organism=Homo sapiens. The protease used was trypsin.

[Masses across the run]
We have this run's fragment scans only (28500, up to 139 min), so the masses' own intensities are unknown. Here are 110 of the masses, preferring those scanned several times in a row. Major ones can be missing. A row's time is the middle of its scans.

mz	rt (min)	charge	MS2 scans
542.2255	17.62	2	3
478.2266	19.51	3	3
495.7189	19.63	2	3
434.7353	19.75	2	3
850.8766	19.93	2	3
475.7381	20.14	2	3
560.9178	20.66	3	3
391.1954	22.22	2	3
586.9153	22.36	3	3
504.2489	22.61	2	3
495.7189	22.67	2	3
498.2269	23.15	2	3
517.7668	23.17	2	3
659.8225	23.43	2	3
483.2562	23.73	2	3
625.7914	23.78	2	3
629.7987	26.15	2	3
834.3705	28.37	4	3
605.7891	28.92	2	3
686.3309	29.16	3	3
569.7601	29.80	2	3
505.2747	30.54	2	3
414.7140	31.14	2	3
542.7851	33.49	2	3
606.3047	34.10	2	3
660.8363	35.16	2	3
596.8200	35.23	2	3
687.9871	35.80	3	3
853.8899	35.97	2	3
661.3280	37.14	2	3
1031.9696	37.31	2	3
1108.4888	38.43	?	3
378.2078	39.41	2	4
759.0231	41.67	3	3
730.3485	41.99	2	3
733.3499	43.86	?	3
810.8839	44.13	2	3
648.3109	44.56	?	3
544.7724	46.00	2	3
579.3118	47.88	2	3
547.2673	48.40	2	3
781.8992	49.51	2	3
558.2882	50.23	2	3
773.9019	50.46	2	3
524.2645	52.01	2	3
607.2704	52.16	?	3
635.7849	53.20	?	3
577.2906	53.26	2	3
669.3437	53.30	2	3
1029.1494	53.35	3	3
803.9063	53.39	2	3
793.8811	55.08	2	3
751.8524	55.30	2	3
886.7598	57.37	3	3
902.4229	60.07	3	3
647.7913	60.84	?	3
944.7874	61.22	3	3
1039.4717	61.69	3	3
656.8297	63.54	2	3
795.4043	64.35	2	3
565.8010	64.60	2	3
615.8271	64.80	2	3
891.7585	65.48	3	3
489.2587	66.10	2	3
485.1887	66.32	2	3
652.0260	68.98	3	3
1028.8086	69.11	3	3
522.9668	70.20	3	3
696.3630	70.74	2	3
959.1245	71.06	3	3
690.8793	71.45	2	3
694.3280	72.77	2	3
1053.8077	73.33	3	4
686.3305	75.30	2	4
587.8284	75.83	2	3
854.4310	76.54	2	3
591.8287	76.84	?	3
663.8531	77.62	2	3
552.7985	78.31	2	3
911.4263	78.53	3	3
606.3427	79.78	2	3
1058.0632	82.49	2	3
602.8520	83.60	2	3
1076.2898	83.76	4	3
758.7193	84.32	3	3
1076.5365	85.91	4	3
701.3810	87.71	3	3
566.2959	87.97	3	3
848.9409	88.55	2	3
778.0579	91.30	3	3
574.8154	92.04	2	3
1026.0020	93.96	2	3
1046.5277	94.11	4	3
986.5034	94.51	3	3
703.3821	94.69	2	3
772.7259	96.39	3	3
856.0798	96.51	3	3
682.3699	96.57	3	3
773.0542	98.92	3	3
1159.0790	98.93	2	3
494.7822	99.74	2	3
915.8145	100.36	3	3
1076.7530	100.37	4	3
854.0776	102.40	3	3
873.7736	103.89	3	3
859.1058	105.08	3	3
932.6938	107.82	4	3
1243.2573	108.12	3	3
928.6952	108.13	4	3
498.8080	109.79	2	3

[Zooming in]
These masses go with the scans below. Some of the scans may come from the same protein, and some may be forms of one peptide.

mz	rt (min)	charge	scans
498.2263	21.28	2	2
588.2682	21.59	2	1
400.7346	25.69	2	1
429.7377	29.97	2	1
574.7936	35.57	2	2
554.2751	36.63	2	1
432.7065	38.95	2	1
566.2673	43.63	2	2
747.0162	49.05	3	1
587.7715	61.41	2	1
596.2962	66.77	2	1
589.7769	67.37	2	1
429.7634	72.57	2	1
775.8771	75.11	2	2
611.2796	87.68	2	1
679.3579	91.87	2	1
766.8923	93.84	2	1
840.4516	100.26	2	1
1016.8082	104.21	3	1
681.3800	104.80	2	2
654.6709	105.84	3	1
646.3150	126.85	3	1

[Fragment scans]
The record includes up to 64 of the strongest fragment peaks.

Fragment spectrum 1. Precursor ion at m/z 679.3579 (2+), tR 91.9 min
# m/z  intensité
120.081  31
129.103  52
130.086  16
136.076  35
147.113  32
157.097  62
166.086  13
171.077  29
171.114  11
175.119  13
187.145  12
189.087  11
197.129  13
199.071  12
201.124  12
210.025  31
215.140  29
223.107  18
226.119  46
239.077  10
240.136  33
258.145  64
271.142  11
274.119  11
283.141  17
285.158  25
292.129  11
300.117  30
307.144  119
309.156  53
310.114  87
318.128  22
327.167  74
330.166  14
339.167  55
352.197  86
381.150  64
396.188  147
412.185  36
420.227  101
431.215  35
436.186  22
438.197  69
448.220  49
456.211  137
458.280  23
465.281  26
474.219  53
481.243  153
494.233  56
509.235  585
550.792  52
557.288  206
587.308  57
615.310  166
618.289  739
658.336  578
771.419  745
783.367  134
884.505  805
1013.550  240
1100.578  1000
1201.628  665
Peak labels:
129.103	a1
130.086	y1-NH3
147.113	y1
157.097	b1
171.077	int. TS-H2O
187.145	int. IT-CO
189.087	int. TS
197.129	int. IT-H2O
215.140	int. IT
240.136	b2-H2O
258.145	b2
300.117	int. TSE-H2O
307.144	y2
318.128	int. TSE
327.167	b3-H2O
330.166	int. SEL
352.197	int. ITH
420.227	y3
431.215	int. TSEL
456.211	b4-H2O
465.281	int. LITH
474.219	b4
550.792	y9++
557.288	y4
587.308	b5
658.336	y5
771.419	y6
884.505	y7
1013.550	y8
1100.578	y9
1201.628	y10
Peptide candidates:
1. (+43.01)-LTSELITHIC(+57.02)K, probability 0.85
Protein: Interferon-induced GTP-binding protein Mx1 (MX1, P20591)

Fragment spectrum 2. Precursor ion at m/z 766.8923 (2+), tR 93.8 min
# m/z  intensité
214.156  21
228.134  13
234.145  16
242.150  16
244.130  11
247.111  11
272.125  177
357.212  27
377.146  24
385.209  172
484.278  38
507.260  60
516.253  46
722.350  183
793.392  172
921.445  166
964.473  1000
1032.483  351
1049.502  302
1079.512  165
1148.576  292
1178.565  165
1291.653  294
Peak labels:
228.134	int. VQ
234.145	y2
244.130	a2
272.125	b2
357.212	a3
385.209	b3
484.278	b4
507.260	y4
516.253	y9-H2O++
722.350	y6
793.392	y7
921.445	y8
1032.483	y9-NH3
1049.502	y9
1148.576	y10
Peptide candidates:
1. (+43.01)-DLLVQQASQC(+57.02)LSK, probability 0.80
Protein: Heterogeneous nuclear ribonucleoprotein U-like protein 2 (HNRNPUL2, Q1KMD3), if the peptide is right

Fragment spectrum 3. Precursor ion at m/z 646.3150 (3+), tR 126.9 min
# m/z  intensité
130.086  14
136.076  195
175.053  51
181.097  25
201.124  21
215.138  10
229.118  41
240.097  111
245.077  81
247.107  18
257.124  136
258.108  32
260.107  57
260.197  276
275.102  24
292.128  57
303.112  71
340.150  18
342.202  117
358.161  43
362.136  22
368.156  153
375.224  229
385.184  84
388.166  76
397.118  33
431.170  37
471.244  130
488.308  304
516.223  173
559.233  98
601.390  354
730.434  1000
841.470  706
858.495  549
Peak labels:
130.086	y1-NH3
136.076	Imm-Y
175.053	b1
201.124	int. LD-CO
229.118	int. LD
240.097	int. QE-H2O
245.077	int. DE
257.124	int. QQ
258.108	int. QE
260.197	y2
292.128	int. YQ
303.112	b2
340.150	int. LDE-H2O
342.202	int. LLD
358.161	int. LDE
375.224	y3
385.184	int. QQQ
431.170	b3
471.244	int. ELLD
488.308	y4
559.233	b4
601.390	y5
730.434	y6
841.470	y7-NH3
858.495	y7
Peptide candidates:
1. (+43.01)-MQQQLDEYQELLDIK, probability 0.85
Protein: Prelamin-A/C (LMNA, P02545)

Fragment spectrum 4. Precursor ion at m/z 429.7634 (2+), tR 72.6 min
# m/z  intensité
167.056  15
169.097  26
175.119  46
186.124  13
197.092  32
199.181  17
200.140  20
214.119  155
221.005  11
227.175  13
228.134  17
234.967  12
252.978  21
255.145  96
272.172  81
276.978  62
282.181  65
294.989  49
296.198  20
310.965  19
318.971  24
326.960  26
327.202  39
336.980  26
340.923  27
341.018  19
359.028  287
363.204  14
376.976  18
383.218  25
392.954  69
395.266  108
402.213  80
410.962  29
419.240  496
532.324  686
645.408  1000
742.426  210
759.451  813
Peak labels:
175.119	y1
186.124	a2
197.092	b2-NH3
199.181	int. LI-CO
200.140	int. NL-CO
214.119	b2
227.175	int. LI
228.134	int. NL
255.145	y2-NH3
272.172	y2
327.202	b3
402.213	y3-NH3
419.240	y3
532.324	y4
645.408	y5
742.426	y6-NH3
759.451	y6
Peptide candidates:
1. VNLIFPR, probability 0.99
Protein: Transmembrane glycoprotein NMB (GPNMB, Q14956)

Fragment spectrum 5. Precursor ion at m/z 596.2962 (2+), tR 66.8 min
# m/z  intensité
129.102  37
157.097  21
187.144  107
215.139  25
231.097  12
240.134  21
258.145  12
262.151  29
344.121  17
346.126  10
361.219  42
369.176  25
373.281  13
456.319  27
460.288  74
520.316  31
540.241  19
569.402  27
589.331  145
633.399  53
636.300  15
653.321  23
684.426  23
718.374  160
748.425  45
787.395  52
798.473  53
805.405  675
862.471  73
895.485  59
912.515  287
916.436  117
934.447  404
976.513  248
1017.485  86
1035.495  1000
Peak labels:
129.102	a1
157.097	b1
231.097	int. TE
240.134	b2-H2O
258.145	b2
262.151	y2
346.126	int. ESE
361.219	y3
369.176	b3-H2O
460.288	y4
589.331	y5
718.374	y6
787.395	y7-H2O
805.405	y7
916.436	y8-H2O
934.447	y8
1035.495	y9
Peptide candidates:
1. (+43.01)-ITESEEVVSR, probability 0.85
Protein: Prelamin-A/C (LMNA, P02545)

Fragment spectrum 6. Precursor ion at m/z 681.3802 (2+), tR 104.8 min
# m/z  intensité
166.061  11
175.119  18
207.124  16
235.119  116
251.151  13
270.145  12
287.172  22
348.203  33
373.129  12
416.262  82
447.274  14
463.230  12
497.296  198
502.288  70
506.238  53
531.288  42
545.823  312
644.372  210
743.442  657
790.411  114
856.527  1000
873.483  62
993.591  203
Peak labels:
175.119	y1
207.124	int. PH-CO
235.119	int. PH
251.151	int. HL
348.203	int. PHL
416.262	y3
447.274	int. PHLV
463.230	int. DPHL
497.296	y8++
506.238	b4
531.288	y4
545.823	y9++
644.372	y5
743.442	y6
856.527	y7
993.591	y8
Peptide candidates:
1. (+43.01)-LDPHLVLDQLR, probability 0.90
Protein: Myosin-9 (MYH9, P35579) (or a close relative)

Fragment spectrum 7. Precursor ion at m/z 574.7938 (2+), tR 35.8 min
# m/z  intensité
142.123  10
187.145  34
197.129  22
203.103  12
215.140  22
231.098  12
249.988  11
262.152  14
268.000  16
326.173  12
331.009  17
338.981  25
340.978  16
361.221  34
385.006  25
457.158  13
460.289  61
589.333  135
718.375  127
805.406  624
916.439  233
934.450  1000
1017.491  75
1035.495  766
Against scan 5, the neutral mass is about 43.00 Da lighter. Shared peaks include that scan's y2, y3, y4, y5, y6, y7, y8 and y9. Shifted by that mass: that scan's b2 to 215.140.
Peak labels:
187.145	a2
197.129	b2-H2O
203.103	int. TE-CO
215.140	b2
231.098	int. TE
262.152	y2
326.173	b3-H2O
361.221	y3
460.289	y4
589.333	y5
718.375	y6
805.406	y7
916.439	y8-H2O
934.450	y8
1017.491	y9-H2O
1035.495	y9
Peptide candidates:
1. ITESEEVVSR, probability 0.99
Protein: Prelamin-A/C (LMNA, P02545)

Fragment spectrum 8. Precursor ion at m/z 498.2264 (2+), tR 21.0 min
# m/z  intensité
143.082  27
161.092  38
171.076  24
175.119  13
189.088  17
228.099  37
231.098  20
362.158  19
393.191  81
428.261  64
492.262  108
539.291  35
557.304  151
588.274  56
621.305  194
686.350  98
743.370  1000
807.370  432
Peak labels:
161.092	a2
171.076	b2-H2O
175.119	y1
189.088	b2
228.099	b3-H2O
393.191	y3
428.261	y4-CH4SO
492.262	y4
557.304	y5-CH4SO
621.305	y5
686.350	y6-CH4SO
743.370	y7-CH4SO
807.370	y7
Peptide candidates:
1. STGEEVAM(+15.99)R, probability 0.99
Protein: Prelamin-A/C (LMNA, P02545)

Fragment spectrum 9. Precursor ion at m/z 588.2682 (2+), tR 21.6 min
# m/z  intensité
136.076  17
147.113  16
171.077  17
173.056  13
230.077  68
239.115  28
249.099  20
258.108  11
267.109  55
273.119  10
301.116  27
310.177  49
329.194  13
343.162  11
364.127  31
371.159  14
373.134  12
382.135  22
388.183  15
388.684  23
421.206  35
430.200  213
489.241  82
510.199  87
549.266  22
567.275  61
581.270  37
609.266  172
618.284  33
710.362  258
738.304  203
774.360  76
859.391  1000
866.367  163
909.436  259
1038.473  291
Peak labels:
136.076	Imm-Y
147.113	y1
239.115	a2
249.099	b2-H2O
258.108	int. EQ
267.109	b2
310.177	y2
343.162	int. DQV
364.127	b3-H2O
373.134	int. EDQ
382.135	b3
421.206	y3-NH3
510.199	b4
549.266	y4-H2O
567.275	y4
581.270	a5
609.266	b5
738.304	b6
866.367	b7
909.436	y7
1038.473	y8
Peptide candidates:
1. HEDQVEQYK, probability 0.99
Protein: Prelamin-A/C (LMNA, P02545)

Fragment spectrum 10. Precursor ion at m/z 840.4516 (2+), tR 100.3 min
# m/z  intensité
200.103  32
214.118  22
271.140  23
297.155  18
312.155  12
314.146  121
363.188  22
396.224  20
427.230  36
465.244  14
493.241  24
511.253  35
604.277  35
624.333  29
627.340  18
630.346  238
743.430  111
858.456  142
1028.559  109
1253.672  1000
Peak labels:
200.103	b2
214.118	int. VN
297.155	int. PGAA
314.146	b3
363.188	y3
396.224	int. PGAAV
427.230	b4
511.253	int. PGAAVD
627.340	y13++
630.346	y6
743.430	y7
858.456	y8
1028.559	y10
1253.672	y13
Peptide candidates:
1. (+43.01)-GVNLPGAAVDLPAVSEK, probability 0.85
Protein: Pyruvate kinase PKM (PKM, P14618)

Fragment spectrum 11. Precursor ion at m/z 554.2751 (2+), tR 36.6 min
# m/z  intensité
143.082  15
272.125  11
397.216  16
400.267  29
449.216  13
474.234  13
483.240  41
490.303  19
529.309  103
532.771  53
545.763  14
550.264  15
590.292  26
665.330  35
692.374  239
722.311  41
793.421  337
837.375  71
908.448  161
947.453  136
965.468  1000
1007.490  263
Peak labels:
143.082	b1
397.216	y6++
400.267	y3
449.216	int. YER
474.234	y8-H2O++
483.240	y8++
529.309	y4
545.763	precursor-NH3++
550.264	int. TYER
692.374	y5
793.421	y6
908.448	y7
947.453	y8-H2O
965.468	y8
Peptide candidates:
1. (+43.01)-VGDTYERPK, probability 0.70
Protein: Fibronectin (FN1, P02751), if the peptide is right

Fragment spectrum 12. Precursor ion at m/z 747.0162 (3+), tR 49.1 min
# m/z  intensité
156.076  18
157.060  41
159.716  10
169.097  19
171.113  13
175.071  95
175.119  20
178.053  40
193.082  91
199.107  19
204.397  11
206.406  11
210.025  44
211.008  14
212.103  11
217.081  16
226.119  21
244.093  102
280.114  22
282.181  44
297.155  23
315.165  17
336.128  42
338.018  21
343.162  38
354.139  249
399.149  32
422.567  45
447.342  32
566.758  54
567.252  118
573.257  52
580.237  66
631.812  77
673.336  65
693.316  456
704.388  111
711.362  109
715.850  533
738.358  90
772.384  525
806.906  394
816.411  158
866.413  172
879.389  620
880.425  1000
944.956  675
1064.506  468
Peak labels:
169.097	int. PA
171.113	int. IG
175.071	y2-H2O
193.082	y2
199.107	int. PT
217.081	b2
244.093	int. GEG
280.114	y3
282.181	int. PAL
297.155	int. EGK-H2O
315.165	int. EGK
336.128	b3-H2O
354.139	b3
580.237	b5
631.812	b12++
693.316	b6
715.850	b14++
772.384	b15++
806.906	b16-H2O++
879.389	b8
880.425	b17++
944.956	b18++
1064.506	b10
Peptide candidates:
1. TDHPEIGEGKPTPALSEEASSS, probability 0.99
Protein: MICOS complex subunit MIC60 (IMMT, Q16891)

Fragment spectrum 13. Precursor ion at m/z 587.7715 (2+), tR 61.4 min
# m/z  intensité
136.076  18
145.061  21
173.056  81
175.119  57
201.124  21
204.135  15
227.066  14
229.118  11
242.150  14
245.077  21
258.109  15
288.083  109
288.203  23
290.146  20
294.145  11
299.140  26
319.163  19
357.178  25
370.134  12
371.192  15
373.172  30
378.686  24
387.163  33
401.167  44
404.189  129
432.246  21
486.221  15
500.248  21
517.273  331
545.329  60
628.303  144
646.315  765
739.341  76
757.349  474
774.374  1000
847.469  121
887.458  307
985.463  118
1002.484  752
Peak labels:
145.061	a1
173.056	b1
175.119	y1
201.124	int. DL-CO
229.118	int. DL
242.150	int. LQ
258.109	int. QE
288.083	b2
290.146	y2
357.178	int. DLQ
371.192	int. LQE
373.172	a3
378.686	y6-H2O++
387.163	y3-NH3
401.167	b3
404.189	y3
486.221	int. DLQE
500.248	y4-NH3
517.273	y4
628.303	y5-H2O
646.315	y5
757.349	y6-NH3
774.374	y6
887.458	y7
985.463	y8-NH3
1002.484	y8
Peptide candidates:
1. (+43.01)-EDLQELNDR, probability 0.90
Protein: Prelamin-A/C (LMNA, P02545)

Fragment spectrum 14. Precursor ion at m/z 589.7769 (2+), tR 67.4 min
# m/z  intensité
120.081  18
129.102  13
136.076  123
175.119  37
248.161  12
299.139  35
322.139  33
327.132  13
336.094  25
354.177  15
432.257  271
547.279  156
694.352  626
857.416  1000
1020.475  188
Peak labels:
120.081	Imm-F
136.076	Imm-Y
175.119	y1
299.139	int. YY-CO
322.139	b3
327.132	int. YY
432.257	y4
547.279	y5
694.352	y6
857.416	y7
1020.475	y8
Peptide candidates:
1. TGYYFDGISR, probability 0.99
Protein: Fibulin-1 (FBLN1, P23142)

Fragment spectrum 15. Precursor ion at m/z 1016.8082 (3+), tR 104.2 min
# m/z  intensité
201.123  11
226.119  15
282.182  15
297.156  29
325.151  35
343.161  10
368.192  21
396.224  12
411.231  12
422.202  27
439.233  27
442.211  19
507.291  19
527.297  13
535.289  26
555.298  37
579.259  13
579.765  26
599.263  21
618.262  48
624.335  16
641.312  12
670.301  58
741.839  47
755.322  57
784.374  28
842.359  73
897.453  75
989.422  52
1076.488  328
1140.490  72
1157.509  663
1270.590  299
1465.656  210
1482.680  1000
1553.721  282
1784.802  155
Peak labels:
201.123	a2
226.119	int. PQ
282.182	int. PLA
297.156	int. PQA
325.151	b3-H2O
343.161	b3
368.192	int. PQAA
396.224	int. NPLA
422.202	b4-H2O
439.233	int. PQAAA
442.211	int. PLAC(+57.02)
535.289	b5-H2O
555.298	int. PLAC(+57.02)L
579.259	y11++
599.263	int. PQAAAC(+57.02)
618.262	y6
624.335	b6
741.839	y14++
755.322	y7
784.374	b7
842.359	y8
897.453	b8
989.422	y9
1076.488	y21++
1140.490	y11-NH3
1157.509	y11
1270.590	y12
1465.656	y14-NH3
1482.680	y14
1553.721	y15
1784.802	y17
Peptide candidates:
1. EVNPLAC(+57.02)LPQAAAC(+57.02)APDLPAFSHGGFSHN, probability 0.90
Protein: Amine oxidase [copper-containing] 3 (AOC3, Q16853)

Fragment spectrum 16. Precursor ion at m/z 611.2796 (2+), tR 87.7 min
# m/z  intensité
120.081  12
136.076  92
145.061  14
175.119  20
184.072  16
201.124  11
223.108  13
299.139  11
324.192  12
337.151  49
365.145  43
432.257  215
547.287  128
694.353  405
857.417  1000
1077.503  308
Compared with scan 14, this peptide measures about 43.01 Da heavier. Shared peaks include that scan's y1, y4, y5, y6 and y7. Shifted by that mass: that scan's b3 to 365.145.
Peak labels:
120.081	Imm-F
136.076	Imm-Y
145.061	b1
175.119	y1
184.072	b2-H2O
201.124	int. IS
337.151	a3
365.145	b3
432.257	y4
547.287	y5
694.353	y6
857.417	y7
1077.503	y9
Peptide candidates:
1. (+43.01)-TGYYFDGISR, probability 0.90
Protein: Fibulin-1 (FBLN1, P23142)

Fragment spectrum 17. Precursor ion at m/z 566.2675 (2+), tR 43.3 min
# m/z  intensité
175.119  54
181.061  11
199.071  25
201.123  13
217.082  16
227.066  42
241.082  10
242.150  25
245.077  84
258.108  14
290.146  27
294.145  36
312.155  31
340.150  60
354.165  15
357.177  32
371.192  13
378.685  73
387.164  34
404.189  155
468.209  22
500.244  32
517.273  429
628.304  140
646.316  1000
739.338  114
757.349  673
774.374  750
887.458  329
Against scan 13, this peptide measures about 43.01 Da lighter. Shared peaks include that scan's y1, y2, y3, y4, y5, y6 and y7. Moved by the same mass: that scan's b2 to 245.077.
Peak labels:
175.119	y1
217.082	a2
227.066	b2-H2O
242.150	int. LQ
245.077	b2
258.108	int. QE
290.146	y2
340.150	b3-H2O
357.177	int. DLQ
371.192	int. LQE
378.685	y6-H2O++
387.164	y3-NH3
404.189	y3
468.209	b4-H2O
500.244	y4-NH3
517.273	y4
628.304	y5-H2O
646.316	y5
757.349	y6-NH3
774.374	y6
887.458	y7
Peptide candidates:
1. EDLQELNDR, probability 0.99
Protein: Prelamin-A/C (LMNA, P02545)

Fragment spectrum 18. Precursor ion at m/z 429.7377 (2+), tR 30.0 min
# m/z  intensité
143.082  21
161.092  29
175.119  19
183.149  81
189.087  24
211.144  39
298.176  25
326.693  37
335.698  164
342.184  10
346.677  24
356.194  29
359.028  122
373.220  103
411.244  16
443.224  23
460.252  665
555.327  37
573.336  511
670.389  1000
Peak labels:
161.092	a2
175.119	y1
183.149	int. PL-CO
189.087	b2
211.144	int. PL
298.176	int. PLS
326.693	y6-H2O++
335.698	y6++
356.194	y3-NH3
373.220	y3
443.224	y4-NH3
460.252	y4
555.327	y5-H2O
573.336	y5
670.389	y6
Peptide candidates:
1. STPLSPTR, probability 0.99
Protein: Prelamin-A/C (LMNA, P02545)

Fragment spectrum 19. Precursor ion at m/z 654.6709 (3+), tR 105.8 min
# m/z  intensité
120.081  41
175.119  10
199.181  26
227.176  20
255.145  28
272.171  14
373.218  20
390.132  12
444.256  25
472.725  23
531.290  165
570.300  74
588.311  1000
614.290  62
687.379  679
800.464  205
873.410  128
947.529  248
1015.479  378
Peak labels:
120.081	Imm-F
175.119	y1
199.181	a2
227.176	b2
255.145	y2-NH3
272.171	y2
373.218	y3
390.132	int. EME
444.256	y4
531.290	y5
570.300	y6-H2O
588.311	y6
687.379	y7
800.464	y8
873.410	b7
947.529	y9
1015.479	b9
Peptide candidates:
1. LLEMEEQAAFLVGSATPR, probability 0.99
Protein: Amine oxidase [copper-containing] 3 (AOC3, Q16853)

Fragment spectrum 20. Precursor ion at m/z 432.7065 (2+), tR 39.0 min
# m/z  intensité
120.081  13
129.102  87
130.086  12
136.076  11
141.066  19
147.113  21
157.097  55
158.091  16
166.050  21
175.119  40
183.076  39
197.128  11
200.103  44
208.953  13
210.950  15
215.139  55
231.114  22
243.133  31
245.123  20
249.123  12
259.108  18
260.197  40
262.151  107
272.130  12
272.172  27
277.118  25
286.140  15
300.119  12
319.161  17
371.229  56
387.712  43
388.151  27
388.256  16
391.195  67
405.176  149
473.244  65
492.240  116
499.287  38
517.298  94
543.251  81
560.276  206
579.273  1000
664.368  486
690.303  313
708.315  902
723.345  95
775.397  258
Peak labels:
129.102	a1
157.097	b1
158.091	y1-NH3
175.119	y1
245.123	y2-NH3
262.151	y2
286.140	b2
391.195	y3
492.240	y4
579.273	y5
708.315	y6
Peptide candidates:
1. (+43.01)-LESTESR, probability 0.90
Protein: Prelamin-A/C (LMNA, P02545)

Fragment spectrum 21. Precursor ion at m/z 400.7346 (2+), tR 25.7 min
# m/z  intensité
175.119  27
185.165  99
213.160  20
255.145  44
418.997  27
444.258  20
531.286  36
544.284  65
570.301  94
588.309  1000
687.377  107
Against scan 19, the neutral mass is about 1161.54 Da lighter. Shared peaks include that scan's y1, y4, y5, y6 and y7.
Peak labels:
175.119	y1
185.165	a2
213.160	b2
255.145	y2-NH3
444.258	y4
531.286	y5
570.301	y6-H2O
588.309	y6
687.377	y7
Peptide candidates:
1. LVGSATPR, probability 0.99
Protein: Amine oxidase [copper-containing] 3 (AOC3, Q16853)

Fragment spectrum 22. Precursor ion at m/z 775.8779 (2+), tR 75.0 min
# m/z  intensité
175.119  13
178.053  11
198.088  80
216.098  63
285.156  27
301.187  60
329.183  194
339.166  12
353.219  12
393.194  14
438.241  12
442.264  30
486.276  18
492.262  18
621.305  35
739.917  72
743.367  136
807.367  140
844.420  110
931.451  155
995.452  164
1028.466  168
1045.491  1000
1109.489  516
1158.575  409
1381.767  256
Relative to scan 8, this peptide measures about 555.30 Da heavier. Shared peaks include scan 8's y1, y3, y4, y5 and y7.
Peak labels:
175.119	y1
198.088	b2-H2O
216.098	b2
301.187	a3
329.183	b3
393.194	y3
442.264	b4
492.262	y4
621.305	y5
743.367	y7-CH4SO
807.367	y7
844.420	y8-CH4SO
931.451	y9-CH4SO
995.452	y9
1045.491	y10-CH4SO
1109.489	y10
1158.575	b11
Peptide candidates:
1. (+43.01)-TALINSTGEEVAM(+15.99)R, probability 0.85
Protein: Prelamin-A/C (LMNA, P02545)

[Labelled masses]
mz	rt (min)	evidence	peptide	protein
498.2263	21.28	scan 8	STGEEVAM(+15.99)R	LMNA
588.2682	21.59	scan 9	HEDQVEQYK	LMNA
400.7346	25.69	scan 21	LVGSATPR	AOC3
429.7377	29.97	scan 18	STPLSPTR	LMNA
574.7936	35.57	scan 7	ITESEEVVSR	LMNA
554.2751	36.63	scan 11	(+43.01)-VGDTYERPK (uncertain)	FN1, if the peptide is right
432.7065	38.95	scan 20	(+43.01)-LESTESR	LMNA
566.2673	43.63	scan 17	EDLQELNDR	LMNA
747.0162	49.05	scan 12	TDHPEIGEGKPTPALSEEASSS	IMMT
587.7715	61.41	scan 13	(+43.01)-EDLQELNDR	LMNA
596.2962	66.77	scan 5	(+43.01)-ITESEEVVSR	LMNA
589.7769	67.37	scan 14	TGYYFDGISR	FBLN1
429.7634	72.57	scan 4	VNLIFPR	GPNMB
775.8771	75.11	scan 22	(+43.01)-TALINSTGEEVAM(+15.99)R	LMNA
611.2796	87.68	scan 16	(+43.01)-TGYYFDGISR	FBLN1
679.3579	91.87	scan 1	(+43.01)-LTSELITHIC(+57.02)K	MX1
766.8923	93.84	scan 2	(+43.01)-DLLVQQASQC(+57.02)LSK (uncertain)	HNRNPUL2, if the peptide is right
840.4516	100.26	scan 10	(+43.01)-GVNLPGAAVDLPAVSEK	PKM
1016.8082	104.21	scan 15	EVNPLAC(+57.02)LPQAAAC(+57.02)APDLPAFSHGGFSHN	AOC3
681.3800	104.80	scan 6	(+43.01)-LDPHLVLDQLR	MYH9 (or a close relative)
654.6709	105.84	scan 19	LLEMEEQAAFLVGSATPR	AOC3
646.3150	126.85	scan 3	(+43.01)-MQQQLDEYQELLDIK	LMNA

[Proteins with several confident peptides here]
- Scans 3, 5, 7, 8, 9, 13, 17, 18, 20 and 22: 8 peptides of Prelamin-A/C (LMNA, P02545). These scans cover residues 18-25, 33-41, 63-72, 252-260, 352-366, 421-427 and 528-541 of its 664 residues.
- Scans 15, 19 and 21: 3 peptides of Amine oxidase [copper-containing] 3 (AOC3, Q16853). These scans cover residues 568-585 and 735-763 of its 763 residues.